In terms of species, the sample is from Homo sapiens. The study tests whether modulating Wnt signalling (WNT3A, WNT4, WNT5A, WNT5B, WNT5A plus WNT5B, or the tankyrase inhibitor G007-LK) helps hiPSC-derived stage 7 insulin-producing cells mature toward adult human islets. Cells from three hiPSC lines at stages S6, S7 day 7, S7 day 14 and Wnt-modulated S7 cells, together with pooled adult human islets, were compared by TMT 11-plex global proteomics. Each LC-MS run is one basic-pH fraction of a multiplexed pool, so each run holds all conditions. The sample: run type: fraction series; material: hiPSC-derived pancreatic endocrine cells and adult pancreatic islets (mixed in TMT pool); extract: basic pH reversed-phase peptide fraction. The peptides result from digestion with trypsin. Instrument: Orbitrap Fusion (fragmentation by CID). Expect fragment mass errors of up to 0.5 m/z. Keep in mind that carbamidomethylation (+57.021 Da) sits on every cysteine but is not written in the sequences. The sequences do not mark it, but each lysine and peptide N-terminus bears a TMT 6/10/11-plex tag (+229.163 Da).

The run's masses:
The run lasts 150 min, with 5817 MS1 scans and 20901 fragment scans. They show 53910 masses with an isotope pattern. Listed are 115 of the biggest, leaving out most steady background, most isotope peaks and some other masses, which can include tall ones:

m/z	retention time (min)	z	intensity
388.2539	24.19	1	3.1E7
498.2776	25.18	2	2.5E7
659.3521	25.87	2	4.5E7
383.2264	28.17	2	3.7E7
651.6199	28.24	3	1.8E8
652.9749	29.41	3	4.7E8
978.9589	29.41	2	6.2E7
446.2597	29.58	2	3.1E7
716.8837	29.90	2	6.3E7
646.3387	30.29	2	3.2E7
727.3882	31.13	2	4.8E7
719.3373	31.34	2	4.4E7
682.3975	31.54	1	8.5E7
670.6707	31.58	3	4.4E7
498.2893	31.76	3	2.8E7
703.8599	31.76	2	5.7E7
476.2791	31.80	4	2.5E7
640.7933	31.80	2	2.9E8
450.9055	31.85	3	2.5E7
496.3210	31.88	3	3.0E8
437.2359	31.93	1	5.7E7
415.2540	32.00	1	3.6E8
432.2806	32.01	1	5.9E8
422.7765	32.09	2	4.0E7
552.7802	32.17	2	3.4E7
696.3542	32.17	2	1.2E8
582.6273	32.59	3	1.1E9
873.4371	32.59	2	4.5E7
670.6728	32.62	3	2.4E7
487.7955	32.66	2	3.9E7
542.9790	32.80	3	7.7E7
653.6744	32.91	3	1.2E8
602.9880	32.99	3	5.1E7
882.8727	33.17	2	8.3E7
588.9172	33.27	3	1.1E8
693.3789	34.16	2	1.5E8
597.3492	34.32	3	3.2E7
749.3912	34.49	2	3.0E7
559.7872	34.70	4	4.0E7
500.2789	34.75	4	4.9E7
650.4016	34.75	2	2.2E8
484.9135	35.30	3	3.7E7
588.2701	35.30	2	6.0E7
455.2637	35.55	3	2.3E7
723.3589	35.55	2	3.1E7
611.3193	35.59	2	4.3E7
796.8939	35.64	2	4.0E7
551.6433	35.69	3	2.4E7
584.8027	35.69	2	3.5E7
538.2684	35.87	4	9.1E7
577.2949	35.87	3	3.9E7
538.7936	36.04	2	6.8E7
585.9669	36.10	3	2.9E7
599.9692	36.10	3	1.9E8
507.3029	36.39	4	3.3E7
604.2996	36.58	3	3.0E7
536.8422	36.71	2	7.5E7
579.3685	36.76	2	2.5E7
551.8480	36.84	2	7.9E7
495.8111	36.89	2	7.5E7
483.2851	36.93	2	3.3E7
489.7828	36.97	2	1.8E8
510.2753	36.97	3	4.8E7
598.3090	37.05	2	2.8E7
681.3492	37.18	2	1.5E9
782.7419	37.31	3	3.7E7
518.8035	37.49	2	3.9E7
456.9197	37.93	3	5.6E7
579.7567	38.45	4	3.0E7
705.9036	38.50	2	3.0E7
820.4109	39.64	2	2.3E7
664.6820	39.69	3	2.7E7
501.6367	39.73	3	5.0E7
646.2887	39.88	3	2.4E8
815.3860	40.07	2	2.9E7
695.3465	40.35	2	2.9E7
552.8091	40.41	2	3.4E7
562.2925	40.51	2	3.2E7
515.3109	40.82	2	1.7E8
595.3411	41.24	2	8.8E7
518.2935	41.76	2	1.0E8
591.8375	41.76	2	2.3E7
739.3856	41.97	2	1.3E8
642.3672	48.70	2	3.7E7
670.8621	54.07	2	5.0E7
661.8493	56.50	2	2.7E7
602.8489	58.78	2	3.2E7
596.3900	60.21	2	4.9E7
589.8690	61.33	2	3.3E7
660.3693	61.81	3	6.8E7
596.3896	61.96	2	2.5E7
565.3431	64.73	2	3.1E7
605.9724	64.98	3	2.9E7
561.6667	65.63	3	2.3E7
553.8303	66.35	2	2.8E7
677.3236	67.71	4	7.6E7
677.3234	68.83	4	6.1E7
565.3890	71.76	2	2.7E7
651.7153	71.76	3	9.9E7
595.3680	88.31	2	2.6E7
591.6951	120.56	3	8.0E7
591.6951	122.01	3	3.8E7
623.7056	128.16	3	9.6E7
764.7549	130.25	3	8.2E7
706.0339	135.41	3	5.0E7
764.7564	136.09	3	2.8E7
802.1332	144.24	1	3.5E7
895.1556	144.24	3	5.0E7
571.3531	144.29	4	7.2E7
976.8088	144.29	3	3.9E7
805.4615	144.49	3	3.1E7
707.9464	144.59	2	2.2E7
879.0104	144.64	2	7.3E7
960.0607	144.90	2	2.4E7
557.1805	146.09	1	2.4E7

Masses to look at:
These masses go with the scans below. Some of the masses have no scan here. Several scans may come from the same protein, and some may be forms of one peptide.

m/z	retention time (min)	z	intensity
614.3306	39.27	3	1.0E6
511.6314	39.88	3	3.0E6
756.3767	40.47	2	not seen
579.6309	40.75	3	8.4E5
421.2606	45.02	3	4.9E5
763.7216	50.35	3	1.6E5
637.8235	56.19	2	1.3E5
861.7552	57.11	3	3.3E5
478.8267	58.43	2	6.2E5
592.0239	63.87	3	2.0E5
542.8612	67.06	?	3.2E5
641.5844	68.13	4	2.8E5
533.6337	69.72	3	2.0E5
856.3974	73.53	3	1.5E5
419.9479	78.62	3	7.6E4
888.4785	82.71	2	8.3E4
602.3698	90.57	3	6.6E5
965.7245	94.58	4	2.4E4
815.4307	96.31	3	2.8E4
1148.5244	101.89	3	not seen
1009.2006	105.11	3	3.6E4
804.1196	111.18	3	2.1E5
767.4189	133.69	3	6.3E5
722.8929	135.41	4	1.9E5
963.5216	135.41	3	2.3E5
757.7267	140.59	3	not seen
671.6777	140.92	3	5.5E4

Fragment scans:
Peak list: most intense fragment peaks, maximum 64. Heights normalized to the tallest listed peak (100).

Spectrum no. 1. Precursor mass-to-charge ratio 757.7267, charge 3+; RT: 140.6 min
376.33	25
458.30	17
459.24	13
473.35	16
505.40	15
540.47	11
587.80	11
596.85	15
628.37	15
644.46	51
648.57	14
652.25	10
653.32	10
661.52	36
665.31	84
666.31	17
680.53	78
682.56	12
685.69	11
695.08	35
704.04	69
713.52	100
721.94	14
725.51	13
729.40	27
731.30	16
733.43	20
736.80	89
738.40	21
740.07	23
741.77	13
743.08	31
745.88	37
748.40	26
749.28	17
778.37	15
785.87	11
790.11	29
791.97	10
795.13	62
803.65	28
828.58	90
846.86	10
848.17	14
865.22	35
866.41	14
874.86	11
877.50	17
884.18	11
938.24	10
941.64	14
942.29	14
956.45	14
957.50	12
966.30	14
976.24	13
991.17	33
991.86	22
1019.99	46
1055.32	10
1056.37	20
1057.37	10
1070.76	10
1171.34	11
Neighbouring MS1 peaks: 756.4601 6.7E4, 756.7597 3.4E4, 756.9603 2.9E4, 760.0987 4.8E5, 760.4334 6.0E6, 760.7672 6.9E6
What each peak is: 376.33 (y1 +K); 505.40 (y2 +E); 665.31 (y3 +C); 778.37 (y4 +I); 865.22 (y5 +S); 540.47 (y7++ +LT); 648.57 (y9++ +N[Deamidated]T); 733.43 (b4); 596.85 (b8++); 653.32 (b9++ +L); 704.04 (b10++ +T); 884.18 (b13++ +SIC); 644.46 (b9-H2O++); 695.08 (b10-H2O++); 795.13 (b12-H2O++); 666.31 (y3 M+1); 866.41 (y5 M+1)
Proposed sequence: NLFEDQN[Deamidated]TLTSICEK (confidence 0.70); else NLFEDQ[Deamidated]NTLTSICEK (confidence 0.15); else N[Deamidated]LFEDQNTLTSICEK (confidence 0.10)
Same sequence; the site is what is uncertain.

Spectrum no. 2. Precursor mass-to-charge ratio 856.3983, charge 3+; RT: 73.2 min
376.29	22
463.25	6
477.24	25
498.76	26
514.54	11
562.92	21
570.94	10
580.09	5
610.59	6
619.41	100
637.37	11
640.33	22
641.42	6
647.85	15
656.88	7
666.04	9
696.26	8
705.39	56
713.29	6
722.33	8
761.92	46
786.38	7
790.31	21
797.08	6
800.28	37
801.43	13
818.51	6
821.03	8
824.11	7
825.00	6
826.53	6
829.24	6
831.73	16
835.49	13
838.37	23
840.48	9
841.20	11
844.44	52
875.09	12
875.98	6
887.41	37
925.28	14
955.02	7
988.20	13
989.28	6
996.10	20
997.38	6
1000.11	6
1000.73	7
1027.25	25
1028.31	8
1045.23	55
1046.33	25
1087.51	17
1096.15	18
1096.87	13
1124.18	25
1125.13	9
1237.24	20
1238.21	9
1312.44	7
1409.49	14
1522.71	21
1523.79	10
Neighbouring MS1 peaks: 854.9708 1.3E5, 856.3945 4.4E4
What each peak is: 376.29 (y1 +K); 640.33 (y3 +YT); 800.28 (y4 +C); 887.41 (y5 +S); 988.20 (y6 +T); 1045.23 (y7 +G); 666.04 (y10++ +GDI); 722.33 (y11++ +L); 786.38 (y12++ +Q); 797.08 (b4); 925.28 (b5 +Q); 996.10 (b6 +A); 498.76 (b6++); 1124.18 (b7 +Q); 1237.24 (b8 +L); 619.41 (b8++); 647.85 (b9++ +G); 1409.49 (b10 +D); 705.39 (b10++); 1522.71 (b11 +I); 761.92 (b11++); 790.31 (b12++ +G); 841.20 (b13++ +T); 1096.87 (b17++); 656.88 (y10-H2O++); 713.29 (y11-H2O++); 696.26 (b10-H2O++); 831.73 (b13-H2O++); 1087.51 (b17-H2O++); 477.24 (y2 or b2); 637.37 (y9++ or b3); 641.42 (y3 M+1); 801.43 (y4 M+1); 989.28 (y6 M+1); 1046.33 (y7 M+1); 1125.13 (b7 M+1); 1238.21 (b8 M+1); 1523.79 (b11 M+1)
Proposed sequence: CSCCQAQLGDIGTSCYTK (confidence 0.99)

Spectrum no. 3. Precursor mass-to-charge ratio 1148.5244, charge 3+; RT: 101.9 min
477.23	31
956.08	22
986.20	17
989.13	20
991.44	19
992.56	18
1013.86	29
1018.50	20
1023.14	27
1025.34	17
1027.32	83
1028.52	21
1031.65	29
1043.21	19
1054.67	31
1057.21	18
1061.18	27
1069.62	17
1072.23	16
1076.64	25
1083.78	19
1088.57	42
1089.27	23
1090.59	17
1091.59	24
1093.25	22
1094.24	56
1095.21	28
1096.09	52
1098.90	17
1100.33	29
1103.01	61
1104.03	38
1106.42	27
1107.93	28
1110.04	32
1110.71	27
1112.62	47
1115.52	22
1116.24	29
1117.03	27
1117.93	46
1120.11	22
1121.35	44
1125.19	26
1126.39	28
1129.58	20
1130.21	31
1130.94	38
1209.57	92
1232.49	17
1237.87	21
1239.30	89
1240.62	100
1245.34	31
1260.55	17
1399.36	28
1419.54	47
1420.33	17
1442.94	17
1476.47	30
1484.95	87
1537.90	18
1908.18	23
What each peak is: 477.23 (y2 +TK); 1027.32 (y7); 1239.30 (y9 +PD); 1399.36 (y10 +C); 1100.33 (y17++); 1116.24 (b7); 1245.34 (b8 +E); 1023.14 (b15++); 1103.01 (b16++ +C); 1237.87 (b19++ +PDG); 1013.86 (b15-H2O++)
Proposed sequence: YGYFLNEETNSCVTHCPDGSYQDTK (confidence 0.90)

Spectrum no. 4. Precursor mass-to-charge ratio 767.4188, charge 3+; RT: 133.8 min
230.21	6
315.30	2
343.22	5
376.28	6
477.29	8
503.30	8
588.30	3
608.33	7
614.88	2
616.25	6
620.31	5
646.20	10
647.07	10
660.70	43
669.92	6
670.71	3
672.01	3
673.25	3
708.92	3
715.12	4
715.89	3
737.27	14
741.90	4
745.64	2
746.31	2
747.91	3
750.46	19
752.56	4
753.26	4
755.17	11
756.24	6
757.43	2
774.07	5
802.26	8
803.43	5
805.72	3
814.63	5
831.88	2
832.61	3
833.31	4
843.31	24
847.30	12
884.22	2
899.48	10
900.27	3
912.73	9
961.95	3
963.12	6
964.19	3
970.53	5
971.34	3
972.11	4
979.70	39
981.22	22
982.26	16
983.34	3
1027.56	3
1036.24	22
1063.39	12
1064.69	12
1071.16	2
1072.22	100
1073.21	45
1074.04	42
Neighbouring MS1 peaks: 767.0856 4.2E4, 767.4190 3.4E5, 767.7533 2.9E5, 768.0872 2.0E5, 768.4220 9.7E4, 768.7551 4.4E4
What each peak is: 376.28 (y1 +K); 477.29 (y2 +T); 608.33 (y3 +M); 669.92 (y7++); 814.63 (y9++ +EC); 843.31 (y10++ +G); 899.48 (y11++ +I); 979.70 (y12++ +C); 343.22 (b1 +L); 503.30 (b2 +C); 616.25 (b3 +I); 802.26 (b5 +GE); 660.70 (b7++ +CK); 708.92 (b8++ +P); 847.30 (b10++ +EF); 912.73 (b11++ +M); 963.12 (b12++ +T); 315.30 (a1); 588.30 (a3); 803.43 (b5 M+1)
Proposed sequence: LCIGECKPEFMTK (confidence 0.99)

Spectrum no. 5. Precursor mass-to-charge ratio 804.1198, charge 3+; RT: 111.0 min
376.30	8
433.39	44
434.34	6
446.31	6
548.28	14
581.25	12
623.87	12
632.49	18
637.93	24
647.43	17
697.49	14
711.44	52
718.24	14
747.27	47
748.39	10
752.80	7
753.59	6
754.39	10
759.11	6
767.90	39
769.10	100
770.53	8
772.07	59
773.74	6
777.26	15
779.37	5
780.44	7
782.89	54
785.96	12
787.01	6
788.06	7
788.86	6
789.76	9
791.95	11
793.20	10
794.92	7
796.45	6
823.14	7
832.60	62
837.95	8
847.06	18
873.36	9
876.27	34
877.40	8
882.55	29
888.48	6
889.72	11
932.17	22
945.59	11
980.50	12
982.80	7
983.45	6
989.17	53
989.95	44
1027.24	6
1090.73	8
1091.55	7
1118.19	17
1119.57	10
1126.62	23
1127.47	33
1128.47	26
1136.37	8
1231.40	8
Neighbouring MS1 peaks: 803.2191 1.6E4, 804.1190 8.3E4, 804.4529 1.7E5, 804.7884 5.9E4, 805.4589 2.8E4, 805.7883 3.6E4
What each peak is: 376.30 (y1 +K); 433.39 (y2 +G); 548.28 (y3 +D); 647.43 (y4 +V); 718.24 (y5 +A); 876.27 (y7 +GT); 832.60 (y12++); 446.31 (b2 +SE); 747.27 (b5 +GED); 581.25 (b7++ +GK); 637.93 (b8++ +L); 711.44 (b9++ +F); 767.90 (b10++ +I); 796.45 (b11++ +G); 847.06 (b12++ +T); 882.55 (b13++ +A); 932.17 (b14++ +V); 1119.57 (y9-NH3); 794.92 (y11-H2O++); 945.59 (y14-H2O++); 837.95 (b12-H2O++); 980.50 (b15-H2O++); 434.34 (y2 M+1); 748.39 (b5 M+1); 877.40 (y7 M+1)
Proposed sequence: SEGEDGKLFIGTAVDGK (confidence 0.99)

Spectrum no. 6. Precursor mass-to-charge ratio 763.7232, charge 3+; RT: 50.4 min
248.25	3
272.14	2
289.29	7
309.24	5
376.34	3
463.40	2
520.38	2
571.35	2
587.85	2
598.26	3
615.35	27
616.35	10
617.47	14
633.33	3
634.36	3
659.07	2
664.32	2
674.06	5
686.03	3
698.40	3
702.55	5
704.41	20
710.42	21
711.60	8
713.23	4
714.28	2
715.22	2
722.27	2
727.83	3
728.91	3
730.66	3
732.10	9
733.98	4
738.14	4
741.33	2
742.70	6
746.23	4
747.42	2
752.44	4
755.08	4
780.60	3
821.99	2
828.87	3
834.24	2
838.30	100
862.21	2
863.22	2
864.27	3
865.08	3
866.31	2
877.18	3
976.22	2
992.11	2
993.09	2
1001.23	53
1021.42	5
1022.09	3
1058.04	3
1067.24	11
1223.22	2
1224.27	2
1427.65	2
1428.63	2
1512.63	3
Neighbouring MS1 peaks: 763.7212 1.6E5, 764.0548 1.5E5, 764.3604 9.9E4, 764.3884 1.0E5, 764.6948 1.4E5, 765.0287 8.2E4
What each peak is: no ion series assigned
Proposed sequence: none found

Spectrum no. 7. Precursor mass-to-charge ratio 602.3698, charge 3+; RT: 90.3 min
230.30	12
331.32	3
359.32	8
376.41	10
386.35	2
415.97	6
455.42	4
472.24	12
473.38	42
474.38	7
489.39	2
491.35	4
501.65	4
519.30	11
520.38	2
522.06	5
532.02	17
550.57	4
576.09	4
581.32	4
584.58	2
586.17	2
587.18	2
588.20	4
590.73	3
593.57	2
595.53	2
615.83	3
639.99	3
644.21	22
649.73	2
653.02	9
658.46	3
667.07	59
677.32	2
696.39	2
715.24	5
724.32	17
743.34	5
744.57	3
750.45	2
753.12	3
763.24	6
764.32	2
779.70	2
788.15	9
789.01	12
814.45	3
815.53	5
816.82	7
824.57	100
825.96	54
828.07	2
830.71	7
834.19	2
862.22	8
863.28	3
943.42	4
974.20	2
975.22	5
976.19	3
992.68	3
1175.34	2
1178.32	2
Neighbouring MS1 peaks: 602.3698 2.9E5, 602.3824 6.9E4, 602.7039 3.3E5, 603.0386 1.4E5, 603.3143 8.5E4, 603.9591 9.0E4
What each peak is: 376.41 (y1 +K); 473.38 (y2 +P); 830.71 (y3 +K); 415.97 (y3++); 472.24 (y4++ +I); 522.06 (y5++ +V); 644.21 (y7++ +PF); 724.32 (y8++ +C); 519.30 (b2 +EC); 667.07 (b7++); 455.42 (y2-H2O); 331.32 (a1); 491.35 (a2); 474.38 (y2 M+1); 520.38 (b2 M+1)
Proposed sequence: ECPFVIKPK (confidence 0.99)

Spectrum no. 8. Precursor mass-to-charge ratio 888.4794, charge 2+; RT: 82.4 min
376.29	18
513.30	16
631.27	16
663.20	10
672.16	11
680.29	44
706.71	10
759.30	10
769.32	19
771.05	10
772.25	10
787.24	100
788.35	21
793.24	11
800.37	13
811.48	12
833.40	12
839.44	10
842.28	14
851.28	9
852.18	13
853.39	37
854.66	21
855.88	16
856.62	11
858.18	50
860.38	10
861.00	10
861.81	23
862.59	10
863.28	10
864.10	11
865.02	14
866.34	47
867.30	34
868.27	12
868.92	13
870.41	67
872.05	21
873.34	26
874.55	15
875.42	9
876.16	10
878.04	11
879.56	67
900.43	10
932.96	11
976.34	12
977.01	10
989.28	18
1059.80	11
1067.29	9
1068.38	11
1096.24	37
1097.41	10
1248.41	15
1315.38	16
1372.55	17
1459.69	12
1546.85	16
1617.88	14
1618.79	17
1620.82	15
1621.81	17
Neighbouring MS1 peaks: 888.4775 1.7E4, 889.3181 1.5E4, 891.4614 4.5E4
What each peak is: 680.29 (y6); 793.24 (y7 +L); 989.28 (y9 +VP); 1315.38 (y12 +PTQ); 1372.55 (y13 +G); 1459.69 (y14 +S); 787.24 (b6); 1096.24 (b9 +VPL); 663.20 (y6-NH3); 873.34 (y8-NH3); 769.32 (b6-H2O); 631.27 (a5); 759.30 (a6); 879.56 (parent-H2O++); 788.35 (b6 M+1); 1097.41 (b9 M+1)
Proposed sequence: SSGPTQVPLPSSSFR (confidence 0.90)

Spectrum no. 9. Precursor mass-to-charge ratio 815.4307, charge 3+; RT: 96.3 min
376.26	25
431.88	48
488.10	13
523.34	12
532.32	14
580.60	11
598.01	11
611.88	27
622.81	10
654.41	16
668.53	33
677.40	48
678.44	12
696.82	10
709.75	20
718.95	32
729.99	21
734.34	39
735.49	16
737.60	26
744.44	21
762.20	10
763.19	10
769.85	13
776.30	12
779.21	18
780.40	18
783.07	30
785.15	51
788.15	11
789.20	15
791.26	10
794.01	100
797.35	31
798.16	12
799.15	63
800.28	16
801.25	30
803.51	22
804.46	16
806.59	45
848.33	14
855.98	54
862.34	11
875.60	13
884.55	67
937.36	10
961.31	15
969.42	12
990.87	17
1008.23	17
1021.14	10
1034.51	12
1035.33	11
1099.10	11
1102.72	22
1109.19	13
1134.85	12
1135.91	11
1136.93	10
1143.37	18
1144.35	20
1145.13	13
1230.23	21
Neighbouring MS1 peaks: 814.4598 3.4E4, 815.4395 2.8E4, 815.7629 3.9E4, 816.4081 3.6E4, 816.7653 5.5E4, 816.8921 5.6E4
What each peak is: 376.26 (y1 +K); 523.34 (y2 +F); 677.40 (y4 +PG); 734.34 (y5 +G); 848.33 (y6 +N); 862.34 (b3 +KCD); 431.88 (b3++); 668.53 (b7++); 718.95 (b8++ +T); 799.15 (b9++ +C); 855.98 (b10++ +N); 884.55 (b11++ +G); 961.31 (b13++ +PG); 875.60 (b11-H2O++); 611.88 (y9++ or b6++); 678.44 (y4 M+1)
Proposed sequence: KCDISCLTCNGPGFK (confidence 0.99)

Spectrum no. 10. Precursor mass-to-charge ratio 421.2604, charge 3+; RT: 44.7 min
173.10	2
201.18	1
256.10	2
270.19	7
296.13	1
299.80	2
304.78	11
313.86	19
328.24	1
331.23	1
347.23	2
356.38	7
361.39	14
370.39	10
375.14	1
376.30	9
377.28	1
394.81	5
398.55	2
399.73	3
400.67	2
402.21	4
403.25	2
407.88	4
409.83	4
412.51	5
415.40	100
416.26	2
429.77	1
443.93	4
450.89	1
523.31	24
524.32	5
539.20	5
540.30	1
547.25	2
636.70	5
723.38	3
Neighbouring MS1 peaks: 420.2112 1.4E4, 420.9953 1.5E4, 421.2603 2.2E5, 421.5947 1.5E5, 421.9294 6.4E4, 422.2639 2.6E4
What each peak is: 376.30 (y1 +K); 523.31 (y2 +F); 723.38 (y4 +SL); 402.21 (b2 +TA); 539.20 (b3 +H); 270.19 (b3++); 313.86 (b4++ +S); 370.39 (b5++ +L); 443.93 (b6++ +F); 304.78 (b4-H2O++); 361.39 (b5-H2O++); 415.40 (parent-H2O+++); 377.28 (y1 M+1); 524.32 (y2 M+1); 540.30 (b3 M+1)
Proposed sequence: TAHSLFK (confidence 0.98)

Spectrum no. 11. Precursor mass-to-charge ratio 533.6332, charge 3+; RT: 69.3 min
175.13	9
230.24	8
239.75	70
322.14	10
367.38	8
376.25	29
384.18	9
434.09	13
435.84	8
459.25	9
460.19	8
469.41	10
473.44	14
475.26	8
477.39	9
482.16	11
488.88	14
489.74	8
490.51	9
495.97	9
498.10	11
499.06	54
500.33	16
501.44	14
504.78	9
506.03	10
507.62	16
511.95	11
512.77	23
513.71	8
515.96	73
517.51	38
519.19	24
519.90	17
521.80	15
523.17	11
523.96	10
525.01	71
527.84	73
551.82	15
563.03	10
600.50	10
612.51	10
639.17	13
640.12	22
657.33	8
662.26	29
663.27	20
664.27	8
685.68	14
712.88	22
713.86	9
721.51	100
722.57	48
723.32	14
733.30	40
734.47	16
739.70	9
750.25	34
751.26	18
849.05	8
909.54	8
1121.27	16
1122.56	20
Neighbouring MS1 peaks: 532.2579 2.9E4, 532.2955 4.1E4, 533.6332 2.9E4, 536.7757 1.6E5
What each peak is: 175.13 (y1 +R); 322.14 (y2 +F); 239.75 (y3++ +R); 384.18 (y6++ +SSD); 434.09 (y7++ +V); 469.41 (y8++ +A); 600.50 (y10++ +VY); 657.33 (y11++ +I); 499.06 (b3 +GIV); 662.26 (b4 +Y); 733.30 (b5 +A); 1121.27 (b9); 639.17 (b10++ +R); 712.88 (b11++ +F); 527.84 (parent-H2O+++); 734.47 (b5 M+1)
Proposed sequence: GIVYAVSSDRFR (confidence 0.99)

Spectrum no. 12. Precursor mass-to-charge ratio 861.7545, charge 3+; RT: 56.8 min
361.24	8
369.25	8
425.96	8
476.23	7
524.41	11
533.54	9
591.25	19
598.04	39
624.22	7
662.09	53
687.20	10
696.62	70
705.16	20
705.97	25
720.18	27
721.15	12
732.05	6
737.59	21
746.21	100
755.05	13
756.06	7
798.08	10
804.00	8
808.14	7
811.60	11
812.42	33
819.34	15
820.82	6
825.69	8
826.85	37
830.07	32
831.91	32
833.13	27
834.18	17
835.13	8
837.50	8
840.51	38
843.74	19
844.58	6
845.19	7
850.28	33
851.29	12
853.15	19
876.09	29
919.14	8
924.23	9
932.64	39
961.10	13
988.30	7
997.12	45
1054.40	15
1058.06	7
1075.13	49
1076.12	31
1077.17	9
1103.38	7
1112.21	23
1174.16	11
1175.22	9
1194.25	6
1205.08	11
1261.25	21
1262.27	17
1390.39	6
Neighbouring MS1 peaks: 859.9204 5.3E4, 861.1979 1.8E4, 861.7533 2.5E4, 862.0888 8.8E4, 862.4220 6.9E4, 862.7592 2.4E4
What each peak is: 476.23 (y4); 591.25 (y5 +D); 720.18 (y6 +E); 961.10 (y8 +QL); 1075.13 (y9 +N); 1174.16 (y10 +V); 1261.25 (y11 +S); 624.22 (b3 +QHE); 369.25 (b4++ +L); 850.28 (b5 +L); 533.54 (b7++ +SQ); 1194.25 (b8 +E); 598.04 (b8++); 662.09 (b9++ +Q); 705.16 (b10++ +S); 755.05 (b11++ +V); 812.42 (b12++ +N); 876.09 (b13++ +Q); 932.64 (b14++ +L); 997.12 (b15++ +E); 1054.40 (b16++ +D); 1112.21 (b17++ +D); 1205.08 (b19++ +GE); 721.15 (y6 M+1); 851.29 (b5 M+1); 1076.12 (y9 M+1); 1175.22 (y10 M+1); 1262.27 (y11 M+1)
Proposed sequence: QHELLSQEQSVNQLEDDGER (confidence 0.99)

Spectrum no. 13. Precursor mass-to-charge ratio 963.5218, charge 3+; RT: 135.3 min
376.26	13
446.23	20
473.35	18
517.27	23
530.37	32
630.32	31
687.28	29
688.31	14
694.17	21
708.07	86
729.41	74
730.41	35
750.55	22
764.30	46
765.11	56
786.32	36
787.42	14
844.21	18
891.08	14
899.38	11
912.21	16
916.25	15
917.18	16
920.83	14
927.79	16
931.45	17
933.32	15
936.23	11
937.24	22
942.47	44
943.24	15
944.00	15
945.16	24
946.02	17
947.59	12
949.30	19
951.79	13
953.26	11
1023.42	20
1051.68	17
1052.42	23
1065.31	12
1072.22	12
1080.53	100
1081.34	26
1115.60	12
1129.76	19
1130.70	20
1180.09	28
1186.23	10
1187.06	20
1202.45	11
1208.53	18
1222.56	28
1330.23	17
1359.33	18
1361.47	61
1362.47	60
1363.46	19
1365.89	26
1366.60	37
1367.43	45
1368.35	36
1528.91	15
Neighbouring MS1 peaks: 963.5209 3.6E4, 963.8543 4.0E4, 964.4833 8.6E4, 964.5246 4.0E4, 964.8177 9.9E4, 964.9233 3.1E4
What each peak is: 376.26 (y1 +K); 473.35 (y2 +P); 530.37 (y3 +G); 729.41 (y5 +AQ); 844.21 (y6 +D); 1361.47 (y10); 1052.42 (y15++); 1187.06 (y18++ +LGV); 1222.56 (y19++ +A); 446.23 (b2 +SE); 517.27 (b3 +A); 630.32 (b4 +L); 687.28 (b5 +G); 786.32 (b6 +V); 708.07 (b10++); 764.30 (b11++ +L); 1080.53 (b16++); 1180.09 (b18++ +AQ); 1208.53 (b19++ +G); 1023.42 (y14++ or b15++); 688.31 (b5 M+1); 730.41 (y5 M+1); 787.42 (b6 M+1); 1362.47 (y10 M+1)
Proposed sequence: SEALGVGDVKLPCEMDAQGPK (confidence 0.99)

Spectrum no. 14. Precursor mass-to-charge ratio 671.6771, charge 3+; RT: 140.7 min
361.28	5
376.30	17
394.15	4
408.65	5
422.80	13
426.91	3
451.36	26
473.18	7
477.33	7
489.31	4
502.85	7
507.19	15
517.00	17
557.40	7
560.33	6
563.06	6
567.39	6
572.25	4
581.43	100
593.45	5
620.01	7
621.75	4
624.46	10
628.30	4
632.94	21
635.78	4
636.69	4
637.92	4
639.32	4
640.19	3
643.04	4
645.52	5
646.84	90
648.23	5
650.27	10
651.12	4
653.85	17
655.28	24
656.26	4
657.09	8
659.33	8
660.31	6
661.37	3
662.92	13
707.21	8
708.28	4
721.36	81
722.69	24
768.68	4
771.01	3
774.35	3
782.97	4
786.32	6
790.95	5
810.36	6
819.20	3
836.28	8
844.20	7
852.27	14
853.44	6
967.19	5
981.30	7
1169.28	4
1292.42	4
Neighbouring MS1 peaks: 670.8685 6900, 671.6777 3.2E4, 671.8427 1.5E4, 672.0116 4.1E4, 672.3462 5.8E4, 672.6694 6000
What each peak is: 376.30 (y1 +K); 477.33 (y2 +T); 624.46 (y3 +F); 721.36 (y4 +P); 852.27 (y5 +M); 653.85 (y9++); 560.33 (b3 +MAQ); 707.21 (b4 +F); 422.80 (b5++ +H); 451.36 (b6++ +G); 517.00 (b7++ +M); 581.43 (b8++ +E); 1292.42 (b9 +M); 646.84 (b9++); 708.28 (b4 M+1); 853.44 (y5 M+1)
Proposed sequence: MAQFHGMEMPFTK (confidence 0.99)

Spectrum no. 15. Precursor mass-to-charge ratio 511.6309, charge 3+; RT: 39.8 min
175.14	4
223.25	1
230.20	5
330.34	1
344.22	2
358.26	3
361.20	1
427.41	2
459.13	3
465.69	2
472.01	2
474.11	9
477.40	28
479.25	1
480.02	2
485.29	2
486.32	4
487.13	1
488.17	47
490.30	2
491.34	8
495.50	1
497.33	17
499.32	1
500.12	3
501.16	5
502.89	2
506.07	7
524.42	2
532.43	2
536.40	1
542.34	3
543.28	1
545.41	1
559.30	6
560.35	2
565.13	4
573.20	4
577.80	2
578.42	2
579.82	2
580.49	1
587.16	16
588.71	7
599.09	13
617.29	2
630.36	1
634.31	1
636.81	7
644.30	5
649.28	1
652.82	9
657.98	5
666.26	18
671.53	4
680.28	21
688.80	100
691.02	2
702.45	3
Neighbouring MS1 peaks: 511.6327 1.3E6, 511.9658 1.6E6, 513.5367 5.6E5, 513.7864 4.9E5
What each peak is: 175.14 (y1 +R); 559.30 (y4 +PTW); 358.26 (b1 +Q); 486.32 (b2 +Q); 488.17 (b4++ +MK); 587.16 (b6++ +PT); 680.28 (b7++ +W); 487.13 (b2 M+1); 560.35 (y4 M+1)
Proposed sequence: QQMKPTWR (confidence 0.99)

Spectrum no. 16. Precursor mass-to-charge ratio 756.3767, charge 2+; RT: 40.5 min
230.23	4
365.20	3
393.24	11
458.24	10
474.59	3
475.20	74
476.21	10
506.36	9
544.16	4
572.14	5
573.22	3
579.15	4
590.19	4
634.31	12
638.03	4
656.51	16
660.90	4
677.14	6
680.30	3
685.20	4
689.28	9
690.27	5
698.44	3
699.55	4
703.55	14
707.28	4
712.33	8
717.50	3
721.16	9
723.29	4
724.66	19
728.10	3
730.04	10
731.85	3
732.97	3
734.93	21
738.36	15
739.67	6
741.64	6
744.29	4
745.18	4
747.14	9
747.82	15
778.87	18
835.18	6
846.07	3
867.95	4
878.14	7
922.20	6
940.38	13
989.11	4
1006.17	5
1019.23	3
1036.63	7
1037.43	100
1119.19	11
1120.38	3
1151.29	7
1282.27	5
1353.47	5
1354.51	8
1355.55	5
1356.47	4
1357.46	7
What each peak is: 475.20 (y3 +NWR); 590.19 (y4 +N[Deamidated]); 677.14 (y5 +S); 1119.19 (y9); 393.24 (b1 +Y); 506.36 (b2 +L); 634.31 (b3 +Q); 721.16 (b4 +S); 1037.43 (b7 +NSN[Deamidated]); 458.24 (y3-NH3); 572.14 (y4-H2O); 703.55 (b4-H2O); 365.20 (a1); 747.14 (parent-H2O++); 476.21 (y3 M+1); 1120.38 (y9 M+1)
Proposed sequence: YLQSNSN[Deamidated]NWR (confidence 0.98)

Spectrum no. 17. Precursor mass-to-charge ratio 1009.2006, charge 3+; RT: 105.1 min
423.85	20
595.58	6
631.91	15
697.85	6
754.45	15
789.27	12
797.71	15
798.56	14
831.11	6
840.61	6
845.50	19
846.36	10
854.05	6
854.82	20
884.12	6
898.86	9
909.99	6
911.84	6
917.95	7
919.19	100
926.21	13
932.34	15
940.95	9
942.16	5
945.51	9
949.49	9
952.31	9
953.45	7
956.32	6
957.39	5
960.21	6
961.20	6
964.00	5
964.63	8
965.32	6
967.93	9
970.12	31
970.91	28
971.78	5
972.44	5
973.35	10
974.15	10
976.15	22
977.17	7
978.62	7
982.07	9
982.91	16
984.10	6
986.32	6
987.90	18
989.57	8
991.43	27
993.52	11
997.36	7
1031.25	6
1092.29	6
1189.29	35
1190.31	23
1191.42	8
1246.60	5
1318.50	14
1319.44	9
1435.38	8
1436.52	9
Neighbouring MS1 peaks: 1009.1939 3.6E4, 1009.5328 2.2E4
What each peak is: 1092.29 (y8); 1189.29 (y9 +P); 1318.50 (y10 +E); 423.85 (b4++); 631.91 (b8++); 754.45 (b10++ +MN); 797.71 (b11++ +S); 854.82 (b12++ +I); 919.19 (b13++ +E); 967.93 (b14++ +P); 932.34 (b20+++); 970.12 (b21+++ +N); 845.50 (b12-H2O++); 909.99 (b13-H2O++); 789.27 (b11-NH3++ or b11-H2O++); 1190.31 (y9 M+1); 1319.44 (y10 M+1)
Proposed sequence: SGKDGVMEMNSIEPAKETTTNV (confidence 0.90)

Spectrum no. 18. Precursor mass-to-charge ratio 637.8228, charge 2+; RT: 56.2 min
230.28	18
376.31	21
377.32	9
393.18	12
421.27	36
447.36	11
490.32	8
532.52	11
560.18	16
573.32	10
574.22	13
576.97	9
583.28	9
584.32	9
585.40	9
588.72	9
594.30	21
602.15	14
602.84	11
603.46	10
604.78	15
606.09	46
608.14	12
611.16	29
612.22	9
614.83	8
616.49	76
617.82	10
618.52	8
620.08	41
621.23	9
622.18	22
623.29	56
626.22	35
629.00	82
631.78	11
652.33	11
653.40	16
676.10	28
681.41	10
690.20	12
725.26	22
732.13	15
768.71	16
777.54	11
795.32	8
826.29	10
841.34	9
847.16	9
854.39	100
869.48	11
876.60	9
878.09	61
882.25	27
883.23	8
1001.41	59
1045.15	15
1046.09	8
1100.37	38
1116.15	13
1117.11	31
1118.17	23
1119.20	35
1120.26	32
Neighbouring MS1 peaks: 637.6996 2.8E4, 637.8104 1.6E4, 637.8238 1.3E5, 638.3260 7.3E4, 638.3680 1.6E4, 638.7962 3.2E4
What each peak is: 421.27 (y3 +FVR); 681.41 (y5 +ME); 795.32 (y6 +N); 882.25 (y7 +S); 393.18 (b1 +Y); 594.30 (b3 +SN); 725.26 (b4 +M); 854.39 (b5 +E); 1001.41 (b6 +F); 1100.37 (b7 +V); 629.00 (parent-H2O++); 883.23 (y7 M+1)
Proposed sequence: YSNMEFVR (confidence 0.99)

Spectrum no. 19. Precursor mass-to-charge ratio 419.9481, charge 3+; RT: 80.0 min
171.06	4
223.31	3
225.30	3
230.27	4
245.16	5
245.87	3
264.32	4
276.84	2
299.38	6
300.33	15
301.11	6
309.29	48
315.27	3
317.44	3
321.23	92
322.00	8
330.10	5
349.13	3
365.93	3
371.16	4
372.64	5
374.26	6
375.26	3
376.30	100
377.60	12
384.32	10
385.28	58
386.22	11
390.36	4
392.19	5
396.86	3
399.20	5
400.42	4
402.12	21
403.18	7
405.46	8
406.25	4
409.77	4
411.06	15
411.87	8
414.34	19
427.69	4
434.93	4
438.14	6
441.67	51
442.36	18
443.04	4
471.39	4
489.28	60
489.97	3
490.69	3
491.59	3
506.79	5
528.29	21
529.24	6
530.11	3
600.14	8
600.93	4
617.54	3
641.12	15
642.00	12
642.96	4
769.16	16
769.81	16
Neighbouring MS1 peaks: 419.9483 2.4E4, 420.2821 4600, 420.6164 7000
What each peak is: 376.30 (y1 +K); 489.28 (y2 +I); 309.29 (y3++ +Q); 528.29 (b3 +AIN); 321.23 (b4++ +L); 385.28 (b5++ +Q); 441.67 (b6++ +I); 529.24 (b3 M+1)
Proposed sequence: AINLQIK (confidence 0.95)

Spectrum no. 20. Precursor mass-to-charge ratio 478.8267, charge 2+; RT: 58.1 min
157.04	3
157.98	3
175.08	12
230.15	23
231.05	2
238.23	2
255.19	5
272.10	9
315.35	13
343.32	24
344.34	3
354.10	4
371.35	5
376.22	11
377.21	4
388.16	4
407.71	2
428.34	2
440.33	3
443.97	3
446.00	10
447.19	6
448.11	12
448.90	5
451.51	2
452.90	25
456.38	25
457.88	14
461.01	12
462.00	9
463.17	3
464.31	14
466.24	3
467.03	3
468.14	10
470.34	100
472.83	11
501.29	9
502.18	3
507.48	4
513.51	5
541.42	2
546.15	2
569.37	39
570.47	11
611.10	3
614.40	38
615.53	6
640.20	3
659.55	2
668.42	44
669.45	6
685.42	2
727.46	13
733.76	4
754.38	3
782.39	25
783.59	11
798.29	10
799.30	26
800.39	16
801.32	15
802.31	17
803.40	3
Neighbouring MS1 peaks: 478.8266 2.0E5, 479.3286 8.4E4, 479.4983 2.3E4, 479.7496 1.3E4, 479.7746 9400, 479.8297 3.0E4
What each peak is: 175.08 (y1 +R); 388.16 (y4 +VGG); 501.29 (y5 +L); 614.40 (y6 +L); 343.32 (b1 +I); 456.38 (b2 +L); 569.37 (b3 +L); 668.42 (b4 +V); 782.39 (b6 +GG); 157.04 (y1-H2O); 157.98 (y1-NH3); 272.10 (y3-NH3); 315.35 (a1); 428.34 (a2); 541.42 (a3); 502.18 (y5 M+1); 570.47 (b3 M+1); 615.53 (y6 M+1); 669.45 (b4 M+1); 783.59 (b6 M+1)
Proposed sequence: ILLVGGR (confidence 0.98)

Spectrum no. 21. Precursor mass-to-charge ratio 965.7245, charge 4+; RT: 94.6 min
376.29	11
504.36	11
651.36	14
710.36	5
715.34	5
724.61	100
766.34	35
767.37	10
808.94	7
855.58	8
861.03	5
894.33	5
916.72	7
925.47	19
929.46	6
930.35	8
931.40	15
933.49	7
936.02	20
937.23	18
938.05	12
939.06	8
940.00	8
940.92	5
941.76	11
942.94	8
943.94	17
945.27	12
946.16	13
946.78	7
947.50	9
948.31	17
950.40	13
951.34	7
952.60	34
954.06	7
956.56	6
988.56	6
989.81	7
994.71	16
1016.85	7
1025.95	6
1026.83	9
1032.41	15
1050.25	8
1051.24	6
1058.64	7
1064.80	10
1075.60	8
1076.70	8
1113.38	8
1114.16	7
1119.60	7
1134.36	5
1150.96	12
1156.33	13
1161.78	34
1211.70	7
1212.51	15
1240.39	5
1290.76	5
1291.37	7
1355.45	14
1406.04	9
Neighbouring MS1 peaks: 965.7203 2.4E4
What each peak is: 376.29 (y1 +K); 504.36 (y2 +Q); 651.36 (y3 +F); 766.34 (y4 +D); 855.58 (y14++); 941.76 (y16++ +GD); 724.61 (b9++); 1161.78 (b18++); 1212.51 (b19++ +T); 1291.37 (b21++ +GT); 1355.45 (b22++ +Q); 1406.04 (b23++ +T); 767.37 (y4 M+1)
Proposed sequence: MNNPSETSKPSMESGDGNTGTQTNGLDFQK (confidence 0.99)

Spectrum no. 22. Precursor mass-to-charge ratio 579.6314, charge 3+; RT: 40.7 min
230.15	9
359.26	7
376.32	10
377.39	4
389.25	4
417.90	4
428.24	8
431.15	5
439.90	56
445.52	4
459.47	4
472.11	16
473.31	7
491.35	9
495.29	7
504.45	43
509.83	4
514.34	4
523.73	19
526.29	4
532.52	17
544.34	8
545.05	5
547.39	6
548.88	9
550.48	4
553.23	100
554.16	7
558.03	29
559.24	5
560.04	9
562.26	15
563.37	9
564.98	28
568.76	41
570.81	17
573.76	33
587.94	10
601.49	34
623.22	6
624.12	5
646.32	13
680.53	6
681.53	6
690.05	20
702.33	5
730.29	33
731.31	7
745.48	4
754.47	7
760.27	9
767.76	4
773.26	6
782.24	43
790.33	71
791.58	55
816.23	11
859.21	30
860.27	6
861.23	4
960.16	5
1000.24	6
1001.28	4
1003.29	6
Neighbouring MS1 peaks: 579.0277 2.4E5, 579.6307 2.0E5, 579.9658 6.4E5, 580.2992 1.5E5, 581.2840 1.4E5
What each peak is: 389.25 (y6++); 439.90 (y7++ +T); 504.45 (y8++ +E); 568.76 (y9++ +E); 690.05 (y11++ +LE); 359.26 (b1 +E); 472.11 (b2 +L); 730.29 (b4 +EE); 859.21 (b5 +E); 782.24 (b11++); 428.24 (y3-NH3); 646.32 (y5-NH3); 760.27 (y6-NH3); 731.31 (b4 M+1); 860.27 (b5 M+1)
Proposed sequence: ELEEETNAFNRR (confidence 0.99)

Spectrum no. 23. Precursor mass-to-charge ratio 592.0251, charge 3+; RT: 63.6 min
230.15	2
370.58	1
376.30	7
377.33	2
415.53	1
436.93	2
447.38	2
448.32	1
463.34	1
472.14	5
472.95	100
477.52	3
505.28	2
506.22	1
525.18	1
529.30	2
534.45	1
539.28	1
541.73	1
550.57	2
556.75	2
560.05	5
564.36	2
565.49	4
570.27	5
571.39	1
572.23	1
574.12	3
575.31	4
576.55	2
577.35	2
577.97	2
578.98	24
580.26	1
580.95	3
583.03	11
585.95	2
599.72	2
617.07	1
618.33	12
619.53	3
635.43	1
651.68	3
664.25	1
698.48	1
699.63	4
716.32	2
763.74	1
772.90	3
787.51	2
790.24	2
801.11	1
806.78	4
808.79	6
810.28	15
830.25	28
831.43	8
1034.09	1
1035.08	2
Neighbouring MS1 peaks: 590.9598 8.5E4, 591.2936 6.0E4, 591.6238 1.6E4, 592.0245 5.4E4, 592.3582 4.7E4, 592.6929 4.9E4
What each peak is: 376.30 (y1 +K); 618.33 (y3 +LE); 830.25 (y5 +PD); 651.68 (y7++ +KD); 472.14 (b2 +LE); 472.95 (b4++ +KD); 578.98 (b6++ +PD); 377.33 (y1 M+1); 831.43 (y5 M+1)
Proposed sequence: LEKDPDLEK (confidence 0.99)

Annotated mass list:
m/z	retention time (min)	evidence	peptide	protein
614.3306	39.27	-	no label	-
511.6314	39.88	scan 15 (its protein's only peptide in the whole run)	QQMKPTWR	PM20D2 (rests on one peptide)
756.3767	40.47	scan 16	YLQSNSN[Deamidated]NWR	HUWE1
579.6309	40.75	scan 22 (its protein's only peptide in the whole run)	ELEEETNAFNRR	SEPTIN8 (rests on one peptide)
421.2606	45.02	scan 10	TAHSLFK	CSE1L
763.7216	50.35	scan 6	no label	-
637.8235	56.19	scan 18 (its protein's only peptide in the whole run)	YSNMEFVR	KIAA0930 (rests on one peptide)
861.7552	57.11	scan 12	QHELLSQEQSVNQLEDDGER	EVPL
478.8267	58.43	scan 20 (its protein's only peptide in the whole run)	ILLVGGR	KLHL34 (rests on one peptide)
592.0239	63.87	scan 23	LEKDPDLEK	EVPL
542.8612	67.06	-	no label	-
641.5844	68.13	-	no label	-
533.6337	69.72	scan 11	GIVYAVSSDRFR	DCX
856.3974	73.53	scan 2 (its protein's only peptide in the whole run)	CSCCQAQLGDIGTSCYTK	LMO4 (rests on one peptide)
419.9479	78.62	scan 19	AINLQIK	PLXNA2
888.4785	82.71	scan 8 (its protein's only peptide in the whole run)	SSGPTQVPLPSSSFR	PRDM2 (rests on one peptide)
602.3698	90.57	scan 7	ECPFVIKPK	HUWE1
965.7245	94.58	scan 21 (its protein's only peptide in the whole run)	MNNPSETSKPSMESGDGNTGTQTNGLDFQK	POU2F1 (rests on one peptide)
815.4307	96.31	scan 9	KCDISCLTCNGPGFK	PCSK5
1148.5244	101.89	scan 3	YGYFLNEETNSCVTHCPDGSYQDTK	PCSK5
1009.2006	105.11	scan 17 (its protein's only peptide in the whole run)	SGKDGVMEMNSIEPAKETTTNV	SLC2A3 (rests on one peptide)
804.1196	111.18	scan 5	SEGEDGKLFIGTAVDGK	PLXNA2
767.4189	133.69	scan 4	LCIGECKPEFMTK	PLXNA2
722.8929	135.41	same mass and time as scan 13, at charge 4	SEALGVGDVKLPCEMDAQGPK	TES
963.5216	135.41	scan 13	SEALGVGDVKLPCEMDAQGPK	TES
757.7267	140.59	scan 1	NLFEDQN[Deamidated]TLTSICEK (site uncertain)	CSE1L
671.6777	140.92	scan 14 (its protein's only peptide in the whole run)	MAQFHGMEMPFTK	CHKB (rests on one peptide)

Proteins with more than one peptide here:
- Scans 1 and 10: 2 peptides of Exportin-2 (CSE1L, P55060). These scans cover residues 152-158 and 332-346 of its 971 residues.
- Scans 3 and 9: 2 peptides of Proprotein convertase subtilisin/kexin type 5 (PCSK5, Q92824). These scans cover residues 709-733 and 837-851 of its 1860 residues.
- Scans 4, 5 and 19: 3 peptides of Plexin-A2 (PLXNA2, O75051). These scans cover residues 175-191, 362-368 and 932-944 of its 1894 residues.
- Scans 7 and 16: 2 peptides of E3 ubiquitin-protein ligase HUWE1 (HUWE1, Q7Z6Z7). These scans cover residues 470-478 and 1609-1618 of its 4374 residues.
- Scans 12 and 23: 2 peptides of Envoplakin (EVPL, Q92817). These scans cover residues 273-292 and 1468-1476 of its 2033 residues.